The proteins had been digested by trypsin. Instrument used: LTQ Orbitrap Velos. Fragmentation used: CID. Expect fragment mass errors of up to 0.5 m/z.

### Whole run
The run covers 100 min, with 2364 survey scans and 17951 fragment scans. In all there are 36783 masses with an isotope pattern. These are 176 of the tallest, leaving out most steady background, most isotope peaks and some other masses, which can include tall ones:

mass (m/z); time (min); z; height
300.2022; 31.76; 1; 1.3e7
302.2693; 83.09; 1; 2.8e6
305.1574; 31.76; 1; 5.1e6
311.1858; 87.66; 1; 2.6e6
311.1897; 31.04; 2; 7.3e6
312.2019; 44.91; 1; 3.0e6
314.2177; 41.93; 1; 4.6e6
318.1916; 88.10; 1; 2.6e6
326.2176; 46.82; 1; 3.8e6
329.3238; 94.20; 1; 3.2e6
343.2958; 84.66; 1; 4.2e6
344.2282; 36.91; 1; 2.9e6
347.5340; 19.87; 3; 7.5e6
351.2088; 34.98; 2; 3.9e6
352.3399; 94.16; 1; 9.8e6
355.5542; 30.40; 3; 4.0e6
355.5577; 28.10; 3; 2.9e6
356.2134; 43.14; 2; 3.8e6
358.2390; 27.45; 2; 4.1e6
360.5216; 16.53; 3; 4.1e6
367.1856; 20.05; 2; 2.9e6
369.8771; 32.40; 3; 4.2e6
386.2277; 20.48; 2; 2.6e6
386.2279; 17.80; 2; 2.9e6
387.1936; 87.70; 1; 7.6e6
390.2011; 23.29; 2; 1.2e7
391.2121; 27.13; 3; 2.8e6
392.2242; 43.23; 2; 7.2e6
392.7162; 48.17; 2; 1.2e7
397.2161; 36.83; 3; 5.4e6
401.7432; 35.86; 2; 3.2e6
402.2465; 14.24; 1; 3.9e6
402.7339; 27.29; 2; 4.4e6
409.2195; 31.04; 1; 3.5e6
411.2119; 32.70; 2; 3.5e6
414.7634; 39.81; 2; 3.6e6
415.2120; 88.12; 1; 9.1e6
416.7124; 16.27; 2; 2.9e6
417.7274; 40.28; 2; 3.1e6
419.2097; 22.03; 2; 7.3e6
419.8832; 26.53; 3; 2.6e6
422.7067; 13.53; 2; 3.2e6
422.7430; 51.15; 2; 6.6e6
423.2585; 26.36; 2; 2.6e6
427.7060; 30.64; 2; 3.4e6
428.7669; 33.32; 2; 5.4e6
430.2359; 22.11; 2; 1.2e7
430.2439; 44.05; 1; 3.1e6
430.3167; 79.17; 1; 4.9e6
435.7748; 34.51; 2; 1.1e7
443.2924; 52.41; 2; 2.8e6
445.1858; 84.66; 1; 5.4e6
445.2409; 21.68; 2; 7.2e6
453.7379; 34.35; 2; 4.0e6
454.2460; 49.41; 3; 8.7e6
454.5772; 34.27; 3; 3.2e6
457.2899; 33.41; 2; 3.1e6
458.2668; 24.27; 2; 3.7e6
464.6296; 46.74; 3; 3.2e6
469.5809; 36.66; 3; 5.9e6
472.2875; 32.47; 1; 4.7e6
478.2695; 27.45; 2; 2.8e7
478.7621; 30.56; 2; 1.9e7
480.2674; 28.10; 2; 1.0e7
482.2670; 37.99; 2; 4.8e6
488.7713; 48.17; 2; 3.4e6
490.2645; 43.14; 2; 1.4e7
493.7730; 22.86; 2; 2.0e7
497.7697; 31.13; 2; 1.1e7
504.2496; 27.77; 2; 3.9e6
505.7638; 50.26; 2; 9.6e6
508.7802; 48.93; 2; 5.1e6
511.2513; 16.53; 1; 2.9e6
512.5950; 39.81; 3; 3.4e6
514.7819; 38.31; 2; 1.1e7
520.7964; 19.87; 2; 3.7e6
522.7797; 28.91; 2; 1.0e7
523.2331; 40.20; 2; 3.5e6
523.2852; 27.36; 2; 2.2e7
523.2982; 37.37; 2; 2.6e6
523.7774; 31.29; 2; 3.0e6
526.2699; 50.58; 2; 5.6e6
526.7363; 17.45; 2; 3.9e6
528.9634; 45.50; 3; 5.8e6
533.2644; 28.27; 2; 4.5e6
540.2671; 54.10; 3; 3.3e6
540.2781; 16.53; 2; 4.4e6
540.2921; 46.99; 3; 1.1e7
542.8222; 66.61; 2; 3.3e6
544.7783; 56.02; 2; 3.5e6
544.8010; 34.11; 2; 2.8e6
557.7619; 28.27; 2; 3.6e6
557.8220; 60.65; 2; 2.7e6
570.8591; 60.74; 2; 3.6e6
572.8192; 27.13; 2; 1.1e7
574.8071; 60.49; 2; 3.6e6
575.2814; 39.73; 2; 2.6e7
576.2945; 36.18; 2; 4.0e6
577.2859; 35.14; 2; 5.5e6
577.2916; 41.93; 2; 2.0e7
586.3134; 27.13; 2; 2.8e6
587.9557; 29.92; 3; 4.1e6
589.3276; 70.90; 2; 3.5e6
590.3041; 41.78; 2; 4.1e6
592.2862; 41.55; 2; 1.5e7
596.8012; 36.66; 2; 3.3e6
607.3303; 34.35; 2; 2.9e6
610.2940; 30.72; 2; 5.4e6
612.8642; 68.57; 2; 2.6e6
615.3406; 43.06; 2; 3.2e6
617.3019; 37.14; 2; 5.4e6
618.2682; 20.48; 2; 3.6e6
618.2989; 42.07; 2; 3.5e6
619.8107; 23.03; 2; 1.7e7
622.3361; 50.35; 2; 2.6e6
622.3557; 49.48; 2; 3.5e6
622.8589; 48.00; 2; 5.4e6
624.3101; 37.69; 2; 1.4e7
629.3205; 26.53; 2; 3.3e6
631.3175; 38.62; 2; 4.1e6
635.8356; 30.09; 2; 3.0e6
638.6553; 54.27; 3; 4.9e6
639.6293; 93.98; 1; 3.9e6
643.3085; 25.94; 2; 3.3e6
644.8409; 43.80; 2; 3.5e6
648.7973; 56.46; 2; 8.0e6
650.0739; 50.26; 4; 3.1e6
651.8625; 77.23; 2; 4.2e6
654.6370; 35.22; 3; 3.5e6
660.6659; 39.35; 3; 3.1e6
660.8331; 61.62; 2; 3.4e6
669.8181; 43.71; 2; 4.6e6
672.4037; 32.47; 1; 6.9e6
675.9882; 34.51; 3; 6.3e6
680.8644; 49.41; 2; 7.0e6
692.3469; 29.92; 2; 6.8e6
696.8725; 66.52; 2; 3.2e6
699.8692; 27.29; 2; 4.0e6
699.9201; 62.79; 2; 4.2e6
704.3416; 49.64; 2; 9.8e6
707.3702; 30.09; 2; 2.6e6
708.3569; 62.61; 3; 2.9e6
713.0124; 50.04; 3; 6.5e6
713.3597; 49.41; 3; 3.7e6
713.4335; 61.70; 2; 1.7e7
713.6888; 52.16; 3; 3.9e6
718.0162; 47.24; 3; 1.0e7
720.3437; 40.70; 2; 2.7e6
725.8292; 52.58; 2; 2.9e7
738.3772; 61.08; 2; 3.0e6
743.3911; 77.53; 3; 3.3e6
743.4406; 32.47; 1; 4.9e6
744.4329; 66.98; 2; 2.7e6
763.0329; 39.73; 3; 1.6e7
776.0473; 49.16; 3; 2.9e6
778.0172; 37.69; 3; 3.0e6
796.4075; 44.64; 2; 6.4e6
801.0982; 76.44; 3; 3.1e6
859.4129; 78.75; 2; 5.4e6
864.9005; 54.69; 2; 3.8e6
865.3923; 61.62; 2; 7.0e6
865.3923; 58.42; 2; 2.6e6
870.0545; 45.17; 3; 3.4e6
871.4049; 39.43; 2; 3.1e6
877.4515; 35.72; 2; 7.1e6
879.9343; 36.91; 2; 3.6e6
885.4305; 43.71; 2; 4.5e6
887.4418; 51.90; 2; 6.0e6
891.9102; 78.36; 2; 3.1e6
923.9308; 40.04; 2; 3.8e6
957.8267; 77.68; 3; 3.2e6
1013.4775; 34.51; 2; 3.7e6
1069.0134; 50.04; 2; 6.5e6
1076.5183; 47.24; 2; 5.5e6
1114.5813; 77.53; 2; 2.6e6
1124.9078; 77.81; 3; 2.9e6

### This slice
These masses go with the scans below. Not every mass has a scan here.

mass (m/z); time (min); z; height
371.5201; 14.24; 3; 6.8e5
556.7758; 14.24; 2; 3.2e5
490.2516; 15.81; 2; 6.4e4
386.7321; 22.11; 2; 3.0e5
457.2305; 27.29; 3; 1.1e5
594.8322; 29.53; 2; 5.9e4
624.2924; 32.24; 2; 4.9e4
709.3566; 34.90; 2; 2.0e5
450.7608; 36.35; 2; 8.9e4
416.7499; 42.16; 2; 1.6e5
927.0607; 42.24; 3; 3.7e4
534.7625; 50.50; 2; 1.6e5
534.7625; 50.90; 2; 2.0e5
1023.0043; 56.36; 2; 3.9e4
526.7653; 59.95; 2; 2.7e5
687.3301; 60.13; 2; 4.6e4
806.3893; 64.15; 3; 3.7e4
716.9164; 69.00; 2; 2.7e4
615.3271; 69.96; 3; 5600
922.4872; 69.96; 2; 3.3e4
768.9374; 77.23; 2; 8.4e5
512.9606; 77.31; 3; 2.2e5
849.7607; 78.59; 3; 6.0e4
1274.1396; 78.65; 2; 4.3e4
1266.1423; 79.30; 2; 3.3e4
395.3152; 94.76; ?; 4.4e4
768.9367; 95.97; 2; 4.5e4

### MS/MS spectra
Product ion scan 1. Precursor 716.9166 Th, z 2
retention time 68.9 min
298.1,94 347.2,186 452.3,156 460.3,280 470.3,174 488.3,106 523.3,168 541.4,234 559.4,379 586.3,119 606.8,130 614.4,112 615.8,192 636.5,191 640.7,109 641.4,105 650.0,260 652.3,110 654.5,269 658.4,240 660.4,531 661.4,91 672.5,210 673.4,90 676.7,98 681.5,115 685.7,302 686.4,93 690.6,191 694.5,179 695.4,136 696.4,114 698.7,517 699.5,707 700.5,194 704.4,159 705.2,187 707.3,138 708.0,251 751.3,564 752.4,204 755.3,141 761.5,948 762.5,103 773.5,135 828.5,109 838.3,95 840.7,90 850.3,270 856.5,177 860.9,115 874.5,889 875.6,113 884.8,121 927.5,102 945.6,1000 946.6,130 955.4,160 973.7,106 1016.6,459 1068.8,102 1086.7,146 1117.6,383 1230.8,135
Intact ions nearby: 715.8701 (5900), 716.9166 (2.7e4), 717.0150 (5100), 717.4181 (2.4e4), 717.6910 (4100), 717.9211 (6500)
Possible identities:
* TTLTAAITTVLAEK - 0.99
Peak annotations:
ion	m/z
y3	347.2
y4	460.3
y6	660.4
y7	761.5
y8	874.5
y9	945.6
y10	1016.6
y11	1117.6
y12	1230.8
b5	488.3
b7	672.5
b8	773.5
b10	973.7
b11	1086.7
b3-18	298.1
b5-18	470.3
b7-18	654.5
b6-18 or y5-18	541.4
y5 or b6	559.4
b9-18 or y8-18	856.5
precursor-18^2	708.0
y6 M+1	661.4
b7 M+1	673.4
y7 M+1	762.5
y8 M+1	875.6
y9 M+1	946.6

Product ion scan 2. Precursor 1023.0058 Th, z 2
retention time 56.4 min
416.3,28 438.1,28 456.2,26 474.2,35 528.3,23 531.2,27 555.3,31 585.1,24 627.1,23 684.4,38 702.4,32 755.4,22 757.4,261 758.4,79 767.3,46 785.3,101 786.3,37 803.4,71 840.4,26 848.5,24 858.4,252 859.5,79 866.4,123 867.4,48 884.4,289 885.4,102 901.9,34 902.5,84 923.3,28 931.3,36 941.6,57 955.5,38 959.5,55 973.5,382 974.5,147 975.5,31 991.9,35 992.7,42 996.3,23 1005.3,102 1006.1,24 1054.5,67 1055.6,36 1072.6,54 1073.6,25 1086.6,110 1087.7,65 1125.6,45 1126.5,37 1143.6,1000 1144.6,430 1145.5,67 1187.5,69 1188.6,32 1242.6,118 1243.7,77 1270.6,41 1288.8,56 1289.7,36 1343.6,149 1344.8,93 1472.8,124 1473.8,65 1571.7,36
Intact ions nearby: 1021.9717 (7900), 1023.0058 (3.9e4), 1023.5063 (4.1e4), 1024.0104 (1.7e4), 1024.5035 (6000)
Possible identities:
* VGTTDVETVGIDTPEDLQR - 0.95
Peak annotations:
ion	m/z
y3	416.3
y4	531.2
y6	757.4
y7	858.4
y8	973.5
y9	1086.6
y10	1143.6
y11	1242.6
y12	1343.6
y13	1472.8
y14	1571.7
b5	474.2
b7	702.4
b8	803.4
b9	902.5
b10	959.5
b11	1072.6
b12	1187.5
y7-18	840.4
y8-18	955.5
y10-18	1125.6
b5-18	456.2
b6-18	555.3
b7-18	684.4
b8-18	785.3
b9-18	884.4
b10-18	941.6
b11-18	1054.5
b13-18	1270.6
y6 M+1	758.4
b8-18 M+1	786.3
y7 M+1	859.5
b9-18 M+1	885.4
y8 M+1	974.5
b11-18 M+1	1055.6
b11 M+1	1073.6
y9 M+1	1087.7
y10 M+1	1144.6
b12 M+1	1188.6
y11 M+1	1243.7
y12 M+1	1344.8
y13 M+1	1473.8

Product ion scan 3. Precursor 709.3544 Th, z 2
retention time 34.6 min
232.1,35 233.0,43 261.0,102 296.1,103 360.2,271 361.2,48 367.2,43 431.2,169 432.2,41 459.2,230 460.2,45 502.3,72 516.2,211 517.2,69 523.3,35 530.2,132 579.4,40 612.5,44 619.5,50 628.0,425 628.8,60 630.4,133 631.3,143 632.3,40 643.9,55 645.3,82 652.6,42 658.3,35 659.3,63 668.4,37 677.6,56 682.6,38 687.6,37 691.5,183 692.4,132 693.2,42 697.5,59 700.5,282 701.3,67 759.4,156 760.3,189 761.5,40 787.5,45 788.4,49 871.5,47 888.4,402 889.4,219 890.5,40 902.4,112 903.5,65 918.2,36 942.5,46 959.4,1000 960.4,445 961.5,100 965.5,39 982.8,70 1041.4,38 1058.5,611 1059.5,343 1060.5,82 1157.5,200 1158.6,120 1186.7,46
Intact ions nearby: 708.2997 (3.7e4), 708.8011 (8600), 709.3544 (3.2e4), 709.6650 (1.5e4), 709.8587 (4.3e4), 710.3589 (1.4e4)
Possible identities:
* YPVVAQENGVQ[Deamidated]GR - 0.45
* YPVVAQEN[Deamidated]GVQGR - 0.40
* YPVVAQ[Deamidated]ENGVQGR - 0.10
Localization is not certain.
Peak annotations (first sequence):
ion	m/z
y2	232.1
y4	460.2
y5	517.2
y6	631.3
y7	760.3
y8	888.4
y9	959.4
y10	1058.5
y11	1157.5
y11^2	579.4
y12^2	628.0
b2	261.0
b3	360.2
b4	459.2
b5	530.2
b6	658.3
b7	787.5
b11	1186.7
y9-17	942.5
y10-17	1041.4
a2	233.0
a4	431.2
a5	502.3
a7	759.4
precursor-18^2	700.5
y6 M+1	632.3
y7 M+1	761.5
y8 M+1	889.4
y9 M+1	960.4
y10 M+1	1059.5
y11 M+1	1158.6

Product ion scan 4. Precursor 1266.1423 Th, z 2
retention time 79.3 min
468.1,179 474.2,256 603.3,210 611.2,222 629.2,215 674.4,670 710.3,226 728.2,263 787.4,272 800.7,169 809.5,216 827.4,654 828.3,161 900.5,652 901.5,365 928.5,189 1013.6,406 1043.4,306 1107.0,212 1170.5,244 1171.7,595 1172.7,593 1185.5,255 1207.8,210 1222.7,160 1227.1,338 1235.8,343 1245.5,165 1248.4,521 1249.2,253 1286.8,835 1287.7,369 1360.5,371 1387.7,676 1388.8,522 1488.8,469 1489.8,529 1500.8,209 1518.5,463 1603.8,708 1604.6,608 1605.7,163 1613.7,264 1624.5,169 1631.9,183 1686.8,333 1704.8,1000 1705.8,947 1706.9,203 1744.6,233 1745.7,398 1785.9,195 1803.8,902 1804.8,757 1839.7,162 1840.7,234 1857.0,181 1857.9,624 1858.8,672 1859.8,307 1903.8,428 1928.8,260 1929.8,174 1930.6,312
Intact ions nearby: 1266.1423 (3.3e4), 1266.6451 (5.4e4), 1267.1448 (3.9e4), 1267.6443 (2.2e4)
Possible identities:
* EGDVVEVVTDTTDGTILLAEMPVK - 0.99
Peak annotations:
ion	m/z
y4	474.2
y5	603.3
y6	674.4
y7	787.4
y8	900.5
y9	1013.6
y11	1171.7
y12	1286.8
y13	1387.7
y14	1488.8
y15	1603.8
y16	1704.8
y17	1803.8
b6	629.2
b7	728.2
b8	827.4
b9	928.5
b10	1043.4
b12	1245.5
b13	1360.5
b15	1518.5
b18	1857.9
b19	1928.8
y17-18	1785.9
b6-18	611.2
b7-18	710.3
b8-18	809.5
b16-18	1613.7
b8 M+1	828.3
y8 M+1	901.5
y12 M+1	1287.7
y13 M+1	1388.8
y14 M+1	1489.8
y15 M+1	1604.6
y16 M+1	1705.8
y17 M+1	1804.8
b18 M+1	1858.8
b19 M+1	1929.8

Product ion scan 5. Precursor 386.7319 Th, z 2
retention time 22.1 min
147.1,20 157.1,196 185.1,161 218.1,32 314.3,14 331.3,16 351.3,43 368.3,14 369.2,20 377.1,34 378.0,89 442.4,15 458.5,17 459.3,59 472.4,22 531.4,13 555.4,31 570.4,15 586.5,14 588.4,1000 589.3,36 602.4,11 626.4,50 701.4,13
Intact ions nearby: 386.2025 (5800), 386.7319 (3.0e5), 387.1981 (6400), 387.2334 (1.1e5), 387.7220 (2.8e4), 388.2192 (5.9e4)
Possible identities:
* ALEQLAK - 0.85
Peak annotations:
ion	m/z
y1	147.1
y2	218.1
y3	331.3
y4	459.3
y5	588.4
y6^2	351.3
b2	185.1
b5	555.4
b6	626.4
y5-18	570.4
a2	157.1
precursor-18^2	378.0
y5 M+1	589.3

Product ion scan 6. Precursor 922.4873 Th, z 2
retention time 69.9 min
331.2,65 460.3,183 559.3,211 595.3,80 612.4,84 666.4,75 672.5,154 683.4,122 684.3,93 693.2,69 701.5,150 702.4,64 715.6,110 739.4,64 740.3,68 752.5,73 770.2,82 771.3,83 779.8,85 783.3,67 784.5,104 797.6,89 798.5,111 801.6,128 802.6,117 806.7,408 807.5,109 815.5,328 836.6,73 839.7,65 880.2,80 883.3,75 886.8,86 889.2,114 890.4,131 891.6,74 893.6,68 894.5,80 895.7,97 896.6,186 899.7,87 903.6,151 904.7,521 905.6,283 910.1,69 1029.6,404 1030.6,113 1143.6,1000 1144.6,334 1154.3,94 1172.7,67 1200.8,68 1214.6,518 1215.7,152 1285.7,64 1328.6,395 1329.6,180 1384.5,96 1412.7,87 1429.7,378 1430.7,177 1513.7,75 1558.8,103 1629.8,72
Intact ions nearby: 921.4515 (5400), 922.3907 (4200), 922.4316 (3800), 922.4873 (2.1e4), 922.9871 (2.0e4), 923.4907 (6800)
Possible identities:
* TLAETNANLDEIVELAK - 0.99
Peak annotations:
ion	m/z
y3	331.2
y4	460.3
y5	559.3
y6	672.5
y7	801.6
y9	1029.6
y10	1143.6
y11	1214.6
y12	1328.6
y13	1429.7
y13^2	715.6
y14	1558.8
y14^2	779.8
y15	1629.8
b7	701.5
b11	1172.7
b12	1285.7
b13	1384.5
b14	1513.7
y7-18	783.3
y7-17	784.5
y13-17	1412.7
y15-18^2	806.7
b6-18	612.4
b7-18	683.4
b8-17	798.5
b8 or y15^2	815.5
b7 M+1	702.4
y9 M+1	1030.6
y10 M+1	1144.6
y11 M+1	1215.7
y12 M+1	1329.6
y13 M+1	1430.7

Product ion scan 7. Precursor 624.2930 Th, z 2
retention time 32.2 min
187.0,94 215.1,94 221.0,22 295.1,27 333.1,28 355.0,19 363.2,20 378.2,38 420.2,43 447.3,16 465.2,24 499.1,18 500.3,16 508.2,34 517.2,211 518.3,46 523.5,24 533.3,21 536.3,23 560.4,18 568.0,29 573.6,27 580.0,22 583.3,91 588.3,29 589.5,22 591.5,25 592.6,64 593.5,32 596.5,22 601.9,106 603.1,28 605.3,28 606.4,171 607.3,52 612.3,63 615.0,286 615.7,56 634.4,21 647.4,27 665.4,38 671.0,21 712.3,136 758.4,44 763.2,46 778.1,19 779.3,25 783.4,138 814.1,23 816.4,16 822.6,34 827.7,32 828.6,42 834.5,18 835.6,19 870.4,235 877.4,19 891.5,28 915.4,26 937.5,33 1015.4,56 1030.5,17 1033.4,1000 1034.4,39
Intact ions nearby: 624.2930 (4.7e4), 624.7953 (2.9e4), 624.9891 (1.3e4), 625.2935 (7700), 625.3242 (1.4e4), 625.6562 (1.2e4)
Possible identities:
* TIYSAEYSDAK - 0.99
Peak annotations:
ion	m/z
y3	333.1
y4	420.2
y5	583.3
y6	712.3
y7	783.4
y8	870.4
y9	1033.4
y9^2	517.2
b2	215.1
b3	378.2
b4	465.2
b5	536.3
b6	665.4
b8	915.4
b9	1030.5
y9-18	1015.4
b4-18	447.3
a2	187.0
precursor-18^2	615.0
y9 M+1	1034.4

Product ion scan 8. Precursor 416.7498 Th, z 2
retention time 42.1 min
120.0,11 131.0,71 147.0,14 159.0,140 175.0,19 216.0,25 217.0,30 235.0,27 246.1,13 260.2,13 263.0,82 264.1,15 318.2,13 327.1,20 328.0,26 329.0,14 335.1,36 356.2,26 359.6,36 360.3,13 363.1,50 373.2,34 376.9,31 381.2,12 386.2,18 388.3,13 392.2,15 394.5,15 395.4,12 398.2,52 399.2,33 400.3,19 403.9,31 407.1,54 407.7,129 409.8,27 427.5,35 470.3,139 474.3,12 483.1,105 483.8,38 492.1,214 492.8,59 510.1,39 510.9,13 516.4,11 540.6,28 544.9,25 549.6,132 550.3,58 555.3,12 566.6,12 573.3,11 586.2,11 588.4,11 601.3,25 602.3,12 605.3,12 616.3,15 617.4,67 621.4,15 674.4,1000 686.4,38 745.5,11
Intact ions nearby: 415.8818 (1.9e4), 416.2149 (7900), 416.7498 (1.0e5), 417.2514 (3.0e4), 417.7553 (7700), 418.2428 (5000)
Possible identities:
* SAGFPIIK - 0.99
Peak annotations:
ion	m/z
y4	470.3
y5	617.4
y6	674.4
b2	159.0
b3	216.0
b4	363.1
b7	686.4
y3-17	356.2
a2	131.0
a4	335.1
precursor-18^2	407.7

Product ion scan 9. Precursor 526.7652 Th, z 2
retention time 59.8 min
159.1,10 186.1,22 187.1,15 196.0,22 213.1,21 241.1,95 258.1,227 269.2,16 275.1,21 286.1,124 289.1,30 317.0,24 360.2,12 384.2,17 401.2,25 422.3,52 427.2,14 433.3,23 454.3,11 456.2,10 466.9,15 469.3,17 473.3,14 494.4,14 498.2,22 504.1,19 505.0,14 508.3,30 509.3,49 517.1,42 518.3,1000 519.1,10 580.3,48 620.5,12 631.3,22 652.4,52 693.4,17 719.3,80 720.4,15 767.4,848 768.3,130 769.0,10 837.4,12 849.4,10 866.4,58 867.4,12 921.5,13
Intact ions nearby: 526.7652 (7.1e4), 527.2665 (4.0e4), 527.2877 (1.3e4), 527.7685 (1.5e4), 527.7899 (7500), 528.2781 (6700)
Possible identities:
* WVDMVFAGK - 0.99
Peak annotations:
ion	m/z
y3	275.1
y4	422.3
y6	652.4
y7	767.4
y8	866.4
b2	286.1
b3	401.2
b5	631.3
y2-18	186.1
a2 or y3-17	258.1
y7 M+1	768.3
y8 M+1	867.4

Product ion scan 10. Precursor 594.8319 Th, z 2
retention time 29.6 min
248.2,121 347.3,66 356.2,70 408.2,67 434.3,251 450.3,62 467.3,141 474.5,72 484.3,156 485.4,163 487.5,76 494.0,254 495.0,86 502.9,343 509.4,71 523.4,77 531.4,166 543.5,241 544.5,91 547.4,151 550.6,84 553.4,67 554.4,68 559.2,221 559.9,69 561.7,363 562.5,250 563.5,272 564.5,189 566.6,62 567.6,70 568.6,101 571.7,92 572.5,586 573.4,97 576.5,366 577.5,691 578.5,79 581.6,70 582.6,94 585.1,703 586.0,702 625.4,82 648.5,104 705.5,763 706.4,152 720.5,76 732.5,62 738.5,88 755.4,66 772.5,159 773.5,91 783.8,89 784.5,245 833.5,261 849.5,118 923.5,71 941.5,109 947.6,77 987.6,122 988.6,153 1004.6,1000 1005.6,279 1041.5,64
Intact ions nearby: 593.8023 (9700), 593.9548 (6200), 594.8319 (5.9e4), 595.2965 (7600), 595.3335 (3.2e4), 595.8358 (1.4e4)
Possible identities:
* AIGNQGTLSVTK - 0.99
Peak annotations:
ion	m/z
y2	248.2
y3	347.3
y4	434.3
y5	547.4
y6	648.5
y7	705.5
y8	833.5
y9	947.6
y9^2	474.5
y10	1004.6
y10^2	502.9
b4	356.2
b5	484.3
b8	755.4
b10	941.5
y8-18^2	408.2
y10-17	987.6
b5-17	467.3
b6-18	523.4
b7-17	625.4
b8-17	738.5
b10-18	923.5
y7 M+1	706.4
y10 M+1	1005.6

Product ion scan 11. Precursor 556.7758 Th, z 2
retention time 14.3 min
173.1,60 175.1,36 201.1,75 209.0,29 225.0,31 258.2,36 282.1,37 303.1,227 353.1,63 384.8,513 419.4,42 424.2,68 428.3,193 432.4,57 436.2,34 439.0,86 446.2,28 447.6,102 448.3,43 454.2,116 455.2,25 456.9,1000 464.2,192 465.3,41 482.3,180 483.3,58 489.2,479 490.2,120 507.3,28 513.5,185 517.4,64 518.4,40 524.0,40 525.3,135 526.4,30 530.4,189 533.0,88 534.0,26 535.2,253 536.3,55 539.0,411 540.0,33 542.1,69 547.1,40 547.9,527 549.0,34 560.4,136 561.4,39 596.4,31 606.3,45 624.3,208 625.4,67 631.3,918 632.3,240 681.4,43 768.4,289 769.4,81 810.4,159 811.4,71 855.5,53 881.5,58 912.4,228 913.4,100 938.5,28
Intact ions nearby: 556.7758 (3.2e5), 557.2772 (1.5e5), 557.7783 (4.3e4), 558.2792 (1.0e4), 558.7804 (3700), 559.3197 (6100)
Possible identities:
* SLGSHAAGEAGR - 0.99
Peak annotations:
ion	m/z
y1	175.1
y3	303.1
y5	489.2
y6	560.4
y7	631.3
y8	768.4
y8^2	384.8
y9	855.5
y9^2	428.3
y10	912.4
y10^2	456.9
y11^2	513.5
b2	201.1
b3	258.2
b5	482.3
b7	624.3
b8	681.4
b9	810.4
b10	881.5
b11	938.5
b5-18	464.2
b6-18	535.2
b7-18	606.3
a2	173.1
a5	454.2
a6	525.3
a7	596.4
precursor-18^2	547.9
b5-18 M+1	465.3
b5 M+1	483.3
y5 M+1	490.2
b6-18 M+1	536.3
y6 M+1	561.4
b7 M+1	625.4
y7 M+1	632.3
y8 M+1	769.4
b9 M+1	811.4
y10 M+1	913.4

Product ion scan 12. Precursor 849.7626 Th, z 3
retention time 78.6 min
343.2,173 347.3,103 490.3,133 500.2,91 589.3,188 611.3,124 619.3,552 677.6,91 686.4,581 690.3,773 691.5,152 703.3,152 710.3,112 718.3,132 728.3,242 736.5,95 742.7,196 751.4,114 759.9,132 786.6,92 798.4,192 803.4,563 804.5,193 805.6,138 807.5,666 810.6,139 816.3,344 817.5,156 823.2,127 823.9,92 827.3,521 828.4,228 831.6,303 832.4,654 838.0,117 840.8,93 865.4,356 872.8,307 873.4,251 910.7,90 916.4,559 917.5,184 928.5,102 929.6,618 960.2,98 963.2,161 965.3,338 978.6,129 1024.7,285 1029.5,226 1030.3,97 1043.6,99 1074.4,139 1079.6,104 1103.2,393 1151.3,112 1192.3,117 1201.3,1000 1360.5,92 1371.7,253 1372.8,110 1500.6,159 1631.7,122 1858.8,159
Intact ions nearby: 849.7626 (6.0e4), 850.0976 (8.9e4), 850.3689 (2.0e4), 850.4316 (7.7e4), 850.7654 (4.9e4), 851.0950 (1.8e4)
Against scan 4, the neutral mass is about 16.00 Da heavier. Recurring here: that scan's b7, b8, b9, b10 and b13. Shifted by that mass: that scan's y4 to 490.3, y5 to 619.3, y6 to 690.3, y7 to 803.4, y8 to 916.4.
Possible identities:
* EGDVVEVVTDTTDGTILLAEM[Oxidation]PVK - 0.99
Peak annotations:
ion	m/z
y3	343.2
y4	490.3
y5	619.3
y6	690.3
y7	803.4
y8	916.4
y15^2	810.6
y17^2	910.7
y18^2	960.2
y19^2	1024.7
y20^2	1074.4
b5	500.2
b7	728.3
b8	827.3
b9	928.5
b10	1043.6
b13	1360.5
b15^2	759.9
b16	1631.7
b16^2	816.3
b17^2	872.8
b18^2	929.6
b19^2	965.3
b21^2	1103.2
b23^2	1201.3
b6-18	611.3
b7-18	710.3
b15-18	1500.6
b16-18^2	807.5
b23-18^2	1192.3
y9 or b20^2	1029.5
y6 M+1	691.5
y7 M+1	804.5
b8 M+1	828.4
y8 M+1	917.5

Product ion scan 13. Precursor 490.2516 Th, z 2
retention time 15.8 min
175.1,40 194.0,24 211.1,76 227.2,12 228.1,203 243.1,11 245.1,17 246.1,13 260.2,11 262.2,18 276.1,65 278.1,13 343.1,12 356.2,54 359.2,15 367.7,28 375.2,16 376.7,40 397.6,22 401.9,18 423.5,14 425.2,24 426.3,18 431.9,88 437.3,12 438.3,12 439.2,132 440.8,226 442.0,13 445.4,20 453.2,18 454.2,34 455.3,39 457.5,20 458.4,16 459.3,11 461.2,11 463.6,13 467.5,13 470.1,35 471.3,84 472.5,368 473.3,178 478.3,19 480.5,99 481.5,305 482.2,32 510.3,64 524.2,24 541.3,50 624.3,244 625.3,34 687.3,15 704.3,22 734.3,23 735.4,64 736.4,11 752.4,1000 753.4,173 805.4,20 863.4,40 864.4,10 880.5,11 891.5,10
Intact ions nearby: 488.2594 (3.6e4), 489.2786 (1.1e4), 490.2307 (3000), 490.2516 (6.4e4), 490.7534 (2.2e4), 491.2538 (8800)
Possible identities:
* VQQNAYTR - 0.99
Peak annotations:
ion	m/z
y1	175.1
y2	276.1
y3	439.2
y4	510.3
y5	624.3
y6	752.4
y6^2	376.7
y7^2	440.8
b2	228.1
b3	356.2
b4	470.1
b5	541.3
b6	704.3
y6-18	734.3
y6-17	735.4
y6-18^2	367.7
y7-17	863.4
y7-18^2	431.9
b2-17	211.1
b5-17	524.2
precursor-18^2	481.5
y5 M+1	625.3
y6-17 M+1	736.4
y6 M+1	753.4
y7-17 M+1	864.4

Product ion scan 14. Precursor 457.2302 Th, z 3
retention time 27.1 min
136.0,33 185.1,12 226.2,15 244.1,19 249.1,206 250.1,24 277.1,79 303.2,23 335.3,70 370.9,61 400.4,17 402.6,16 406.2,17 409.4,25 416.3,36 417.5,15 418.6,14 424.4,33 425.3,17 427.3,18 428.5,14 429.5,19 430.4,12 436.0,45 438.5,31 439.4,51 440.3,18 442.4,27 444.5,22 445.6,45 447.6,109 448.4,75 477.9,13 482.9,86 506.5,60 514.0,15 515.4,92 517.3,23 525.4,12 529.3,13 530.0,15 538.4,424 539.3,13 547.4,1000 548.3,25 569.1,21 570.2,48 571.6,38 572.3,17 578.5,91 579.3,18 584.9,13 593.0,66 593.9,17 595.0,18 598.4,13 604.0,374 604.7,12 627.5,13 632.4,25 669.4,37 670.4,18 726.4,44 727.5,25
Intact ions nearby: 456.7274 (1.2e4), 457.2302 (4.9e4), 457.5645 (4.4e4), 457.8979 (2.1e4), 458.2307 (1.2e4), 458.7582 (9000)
Possible identities:
* YLEM[Oxidation]GKDTLQR - 0.80
* YLQ[Deamidated]M[Oxidation]GKDTLQR - 0.10
More than one sequence is compatible with the scan.
Peak annotations (first sequence):
ion	m/z
y2	303.2
y3	416.3
y4	517.3
y5	632.4
y7^2	409.4
y8^2	482.9
y9^2	547.4
y10^2	604.0
b2	277.1
y9-18^2	538.4
a2	249.1

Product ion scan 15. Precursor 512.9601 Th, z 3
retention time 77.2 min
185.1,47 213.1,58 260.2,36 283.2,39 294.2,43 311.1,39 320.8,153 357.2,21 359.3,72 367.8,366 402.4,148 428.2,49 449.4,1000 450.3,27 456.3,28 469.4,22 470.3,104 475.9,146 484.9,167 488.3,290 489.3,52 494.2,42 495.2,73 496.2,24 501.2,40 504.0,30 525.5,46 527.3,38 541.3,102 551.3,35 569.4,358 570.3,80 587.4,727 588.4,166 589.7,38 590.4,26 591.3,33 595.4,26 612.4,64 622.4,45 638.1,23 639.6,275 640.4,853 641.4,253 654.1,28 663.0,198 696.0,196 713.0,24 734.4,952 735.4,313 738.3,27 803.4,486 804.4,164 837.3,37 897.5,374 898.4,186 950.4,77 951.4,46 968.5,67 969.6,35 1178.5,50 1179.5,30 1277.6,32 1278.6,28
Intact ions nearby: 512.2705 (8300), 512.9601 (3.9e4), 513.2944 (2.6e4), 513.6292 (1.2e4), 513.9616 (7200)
Possible identities:
* IVGAEVAYFVEVLK - 0.99
Peak annotations:
ion	m/z
y2	260.2
y3	359.3
y4	488.3
y5	587.4
y5^2	294.2
y6	734.4
y6^2	367.8
y7	897.5
y7^2	449.4
y8	968.5
y8^2	484.9
y12^2	663.0
b2	213.1
b5	470.3
b6	569.4
b7	640.4
b7^2	320.8
b8	803.4
b8^2	402.4
b9	950.4
b11	1178.5
b12	1277.6
b12^2	639.6
b13^2	696.0
b6-18	551.3
b7-18	622.4
a2	185.1
a6	541.3
b9^2 or y8-18^2	475.9
y4 M+1	489.3
y5 M+1	588.4
b7 M+1	641.4
y6 M+1	735.4
b8 M+1	804.4
y7 M+1	898.4
b9 M+1	951.4
y8 M+1	969.6
b11 M+1	1179.5
b12 M+1	1278.6

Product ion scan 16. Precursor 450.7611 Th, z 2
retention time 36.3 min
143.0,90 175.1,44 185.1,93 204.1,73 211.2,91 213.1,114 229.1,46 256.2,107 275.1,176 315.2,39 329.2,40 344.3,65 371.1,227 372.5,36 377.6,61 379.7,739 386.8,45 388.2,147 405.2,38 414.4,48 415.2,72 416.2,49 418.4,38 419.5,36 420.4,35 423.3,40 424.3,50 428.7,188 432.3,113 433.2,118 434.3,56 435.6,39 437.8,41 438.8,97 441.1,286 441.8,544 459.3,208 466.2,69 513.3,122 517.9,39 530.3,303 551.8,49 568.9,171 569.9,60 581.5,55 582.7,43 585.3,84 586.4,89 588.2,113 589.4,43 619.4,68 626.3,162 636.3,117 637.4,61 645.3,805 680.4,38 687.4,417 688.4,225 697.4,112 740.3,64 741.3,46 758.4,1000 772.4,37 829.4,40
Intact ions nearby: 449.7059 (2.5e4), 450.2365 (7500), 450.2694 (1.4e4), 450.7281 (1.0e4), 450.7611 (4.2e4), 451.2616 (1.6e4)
Possible identities:
* AALDALAQK - 0.98
Peak annotations:
ion	m/z
y2	275.1
y4	459.3
y5	530.3
y6	645.3
y7	758.4
y7^2	379.7
y8	829.4
y8^2	415.2
b2	143.0
b3	256.2
b4	371.1
b7	626.3
y3-17	329.2
y5-17	513.3
y7-18	740.3
b5-18	424.3
precursor-18^2	441.8

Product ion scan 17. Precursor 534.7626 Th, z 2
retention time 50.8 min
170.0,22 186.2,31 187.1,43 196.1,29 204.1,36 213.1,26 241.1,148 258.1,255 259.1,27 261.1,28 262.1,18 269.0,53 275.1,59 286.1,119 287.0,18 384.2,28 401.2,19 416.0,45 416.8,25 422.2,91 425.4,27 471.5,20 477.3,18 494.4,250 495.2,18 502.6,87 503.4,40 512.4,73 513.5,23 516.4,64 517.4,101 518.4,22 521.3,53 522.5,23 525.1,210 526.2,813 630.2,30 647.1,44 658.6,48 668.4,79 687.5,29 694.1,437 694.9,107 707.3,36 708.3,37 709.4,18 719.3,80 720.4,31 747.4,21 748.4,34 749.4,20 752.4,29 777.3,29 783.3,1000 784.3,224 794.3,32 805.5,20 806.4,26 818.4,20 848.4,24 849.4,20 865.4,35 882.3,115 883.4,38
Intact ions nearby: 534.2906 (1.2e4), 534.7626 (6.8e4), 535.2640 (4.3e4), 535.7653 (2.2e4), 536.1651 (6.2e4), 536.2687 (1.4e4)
Against scan 9, the neutral mass is about 15.99 Da heavier. The peaks in common include scan 9's b2, b3, y3 and y4. Moved by the same mass: that scan's b5 to 647.1, y6 to 668.4, y7 to 783.3, y8 to 882.3.
Possible identities:
* WVDM[Oxidation]VFAGK - 0.99
Peak annotations:
ion	m/z
y2	204.1
y3	275.1
y4	422.2
y5	521.3
y5^2	261.1
y6	668.4
y7	783.3
y8	882.3
b2	286.1
b3	401.2
b5	647.1
b6	794.3
y2-18	186.2
y2-17	187.1
a2 or y3-17	258.1
y5 M+1	522.5
y7 M+1	784.3
y8 M+1	883.4

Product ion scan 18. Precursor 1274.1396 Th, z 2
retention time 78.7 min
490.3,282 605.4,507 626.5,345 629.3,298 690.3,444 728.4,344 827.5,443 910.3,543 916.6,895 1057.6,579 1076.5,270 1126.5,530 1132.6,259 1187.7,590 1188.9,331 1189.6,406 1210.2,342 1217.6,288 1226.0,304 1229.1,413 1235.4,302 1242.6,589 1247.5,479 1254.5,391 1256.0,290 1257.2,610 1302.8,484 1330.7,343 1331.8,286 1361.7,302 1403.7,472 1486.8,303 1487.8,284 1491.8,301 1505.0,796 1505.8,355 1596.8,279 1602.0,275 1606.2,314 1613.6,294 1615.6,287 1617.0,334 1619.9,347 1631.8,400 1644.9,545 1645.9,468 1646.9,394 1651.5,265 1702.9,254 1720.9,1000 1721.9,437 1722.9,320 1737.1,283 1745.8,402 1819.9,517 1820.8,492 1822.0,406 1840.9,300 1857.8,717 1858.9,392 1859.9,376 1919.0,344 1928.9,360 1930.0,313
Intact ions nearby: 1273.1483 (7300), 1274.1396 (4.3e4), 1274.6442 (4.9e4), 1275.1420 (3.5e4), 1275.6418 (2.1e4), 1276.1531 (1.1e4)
The same neutral mass as scan 12, in a different charge state and at about the same time. The peaks in common include that scan's b7, b8, b16, y4, y6 and y8.
Possible identities:
* EGDVVEVVTDTTDGTILLAEM[Oxidation]PVK - 0.99
Peak annotations:
ion	m/z
y4	490.3
y6	690.3
y8	916.6
y11	1187.7
y12	1302.8
y13	1403.7
y14	1505.0
y15	1619.9
y16	1720.9
y17	1819.9
y18	1919.0
b6	629.3
b7	728.4
b8	827.5
b16	1631.8
b18	1857.8
b19	1928.9
y15-18	1602.0
y16-18	1702.9
b11-18	1126.5
b16-18	1613.6
a12	1217.6
y11 M+1	1188.9
y16 M+1	1721.9
y17 M+1	1820.8
b18 M+1	1858.9
b19 M+1	1930.0

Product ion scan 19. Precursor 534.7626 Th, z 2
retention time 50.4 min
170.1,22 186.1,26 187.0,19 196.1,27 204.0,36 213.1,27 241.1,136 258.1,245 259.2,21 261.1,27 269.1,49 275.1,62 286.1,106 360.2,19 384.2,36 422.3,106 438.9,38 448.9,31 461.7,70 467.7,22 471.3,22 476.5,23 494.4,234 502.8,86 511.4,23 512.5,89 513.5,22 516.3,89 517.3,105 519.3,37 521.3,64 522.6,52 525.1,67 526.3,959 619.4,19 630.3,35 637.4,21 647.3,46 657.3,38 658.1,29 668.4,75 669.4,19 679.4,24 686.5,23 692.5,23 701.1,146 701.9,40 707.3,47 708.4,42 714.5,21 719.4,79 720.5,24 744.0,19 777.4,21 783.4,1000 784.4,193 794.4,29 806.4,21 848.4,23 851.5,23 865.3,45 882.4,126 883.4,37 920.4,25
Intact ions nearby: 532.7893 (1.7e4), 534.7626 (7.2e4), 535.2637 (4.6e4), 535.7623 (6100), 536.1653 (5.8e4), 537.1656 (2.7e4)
The same precursor as scan 17 and at about the same time. Recurring here: scan 17's b6, y3, y4, y5, y5^2, y6, y7 and y8.
Possible identities:
* WVDM[Oxidation]VFAGK - 0.99
Peak annotations:
ion	m/z
y3	275.1
y4	422.3
y5	521.3
y5^2	261.1
y6	668.4
y7	783.4
y8	882.4
b2	286.1
b5	647.3
b6	794.4
y2-18	186.1
a2 or y3-17	258.1
y6 M+1	669.4
y7 M+1	784.4
y8 M+1	883.4

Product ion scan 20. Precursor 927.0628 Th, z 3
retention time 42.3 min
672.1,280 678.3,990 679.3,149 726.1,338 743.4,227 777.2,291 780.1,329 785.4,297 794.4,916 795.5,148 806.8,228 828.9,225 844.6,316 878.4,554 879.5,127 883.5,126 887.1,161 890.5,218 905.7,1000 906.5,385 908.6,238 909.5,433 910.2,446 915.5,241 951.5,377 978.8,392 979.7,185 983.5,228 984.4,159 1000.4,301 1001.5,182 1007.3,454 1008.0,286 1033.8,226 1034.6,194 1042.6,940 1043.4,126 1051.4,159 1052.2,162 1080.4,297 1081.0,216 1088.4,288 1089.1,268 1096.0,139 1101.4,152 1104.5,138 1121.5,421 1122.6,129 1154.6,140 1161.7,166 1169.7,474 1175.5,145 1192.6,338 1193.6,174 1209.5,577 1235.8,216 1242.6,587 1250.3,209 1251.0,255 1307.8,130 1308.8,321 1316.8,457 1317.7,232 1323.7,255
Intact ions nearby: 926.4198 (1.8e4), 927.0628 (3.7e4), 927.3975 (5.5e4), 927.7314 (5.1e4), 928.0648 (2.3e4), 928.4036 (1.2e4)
Possible identities:
* QGQDDAQQETADDNAANETVSEDSLK - 0.90
Peak annotations:
ion	m/z
y6	678.3
y7	777.2
y8	878.4
y9	1007.3
y10	1121.5
y11	1192.6
y17^2	890.5
b7	743.4
b9	1000.4
b10	1101.4
b15^2	794.4
b17^2	887.1
b18^2	951.5
b20^2	1051.4
b25^2	1316.8
y10-17	1104.5
b15-18^2	785.4
b20-18^2	1042.6
y6 M+1	679.3
y8 M+1	879.5
b9 M+1	1001.5
y10 M+1	1122.6
y11 M+1	1193.6

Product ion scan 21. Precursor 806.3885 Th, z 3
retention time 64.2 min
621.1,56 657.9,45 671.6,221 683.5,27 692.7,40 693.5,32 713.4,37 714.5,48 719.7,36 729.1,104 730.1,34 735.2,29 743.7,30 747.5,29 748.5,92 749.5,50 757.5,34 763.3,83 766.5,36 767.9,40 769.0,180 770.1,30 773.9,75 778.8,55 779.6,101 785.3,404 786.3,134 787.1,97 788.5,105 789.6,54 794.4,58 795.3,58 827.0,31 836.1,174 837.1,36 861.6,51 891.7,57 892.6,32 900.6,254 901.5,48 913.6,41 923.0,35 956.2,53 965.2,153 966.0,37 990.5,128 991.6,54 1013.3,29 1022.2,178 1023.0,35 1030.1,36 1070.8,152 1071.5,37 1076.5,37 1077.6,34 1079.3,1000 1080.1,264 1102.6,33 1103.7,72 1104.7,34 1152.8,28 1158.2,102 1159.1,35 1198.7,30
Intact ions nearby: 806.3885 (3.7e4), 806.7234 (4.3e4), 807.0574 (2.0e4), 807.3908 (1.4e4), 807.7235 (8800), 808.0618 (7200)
Possible identities:
* LM[Oxidation]NNEEVDDTHIELPYELVK - 0.99
Peak annotations:
ion	m/z
y6	748.5
y7	861.6
y8	990.5
y9	1103.7
y11^2	671.6
y12^2	729.1
y14^2	836.1
y15^2	900.6
y16^2	965.2
y17^2	1022.2
y18^2	1079.3
y19^3	769.0
b9	1076.5
y6 M+1	749.5
y8 M+1	991.6
y9 M+1	1104.7

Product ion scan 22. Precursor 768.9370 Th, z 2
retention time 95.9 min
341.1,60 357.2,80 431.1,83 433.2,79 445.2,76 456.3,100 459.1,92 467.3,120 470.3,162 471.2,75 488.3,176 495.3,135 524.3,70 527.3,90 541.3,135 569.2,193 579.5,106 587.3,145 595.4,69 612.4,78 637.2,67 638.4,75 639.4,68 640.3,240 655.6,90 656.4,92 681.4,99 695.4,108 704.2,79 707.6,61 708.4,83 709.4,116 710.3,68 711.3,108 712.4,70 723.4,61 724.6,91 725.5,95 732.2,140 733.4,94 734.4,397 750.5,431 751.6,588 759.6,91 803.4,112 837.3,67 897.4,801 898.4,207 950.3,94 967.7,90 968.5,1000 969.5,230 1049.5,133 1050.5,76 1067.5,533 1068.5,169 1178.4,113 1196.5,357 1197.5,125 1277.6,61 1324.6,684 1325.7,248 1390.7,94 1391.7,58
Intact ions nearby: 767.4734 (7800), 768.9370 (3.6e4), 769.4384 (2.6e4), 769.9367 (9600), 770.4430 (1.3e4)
The same neutral mass as scan 15, at another charge, but 19 min later. Shared peaks include scan 15's b8, b9, b12, y4, y5, y6, y7 and y8.
Possible identities:
* IVGAEVAYFVEVLK - 0.99
Peak annotations:
ion	m/z
y4	488.3
y5	587.3
y6	734.4
y7	897.4
y8	968.5
y9	1067.5
y10	1196.5
y12	1324.6
b4	341.1
b6	569.2
b7	640.3
b8	803.4
b9	950.3
b10	1049.5
b12	1277.6
b13	1390.7
a6	541.3
a7	612.4
b5 or y4-18	470.3
y7 M+1	898.4
y8 M+1	969.5
y9 M+1	1068.5
y10 M+1	1197.5
y12 M+1	1325.7
b13 M+1	1391.7

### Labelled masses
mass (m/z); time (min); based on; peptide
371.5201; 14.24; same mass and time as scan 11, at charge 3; SLGSHAAGEAGR
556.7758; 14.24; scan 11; SLGSHAAGEAGR
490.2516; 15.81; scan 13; VQQNAYTR
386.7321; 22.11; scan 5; ALEQLAK
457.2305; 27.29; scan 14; YLEM[Oxidation]GKDTLQR (uncertain)
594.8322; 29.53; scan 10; AIGNQGTLSVTK
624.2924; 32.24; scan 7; TIYSAEYSDAK
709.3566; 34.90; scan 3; YPVVAQENGVQ[Deamidated]GR (site uncertain)
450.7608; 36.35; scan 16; AALDALAQK
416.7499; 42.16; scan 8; SAGFPIIK
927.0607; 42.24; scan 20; QGQDDAQQETADDNAANETVSEDSLK
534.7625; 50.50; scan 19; WVDM[Oxidation]VFAGK
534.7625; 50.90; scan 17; WVDM[Oxidation]VFAGK
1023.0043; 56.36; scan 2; VGTTDVETVGIDTPEDLQR
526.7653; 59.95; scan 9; WVDMVFAGK
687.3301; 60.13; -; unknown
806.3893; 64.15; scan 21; LM[Oxidation]NNEEVDDTHIELPYELVK
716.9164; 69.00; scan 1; TTLTAAITTVLAEK
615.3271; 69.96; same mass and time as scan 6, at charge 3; TLAETNANLDEIVELAK
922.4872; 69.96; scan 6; TLAETNANLDEIVELAK
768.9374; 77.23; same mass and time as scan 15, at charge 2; IVGAEVAYFVEVLK
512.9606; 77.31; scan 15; IVGAEVAYFVEVLK
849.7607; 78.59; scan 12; EGDVVEVVTDTTDGTILLAEM[Oxidation]PVK
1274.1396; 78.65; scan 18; EGDVVEVVTDTTDGTILLAEM[Oxidation]PVK
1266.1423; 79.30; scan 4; EGDVVEVVTDTTDGTILLAEMPVK
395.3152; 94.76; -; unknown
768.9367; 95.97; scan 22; IVGAEVAYFVEVLK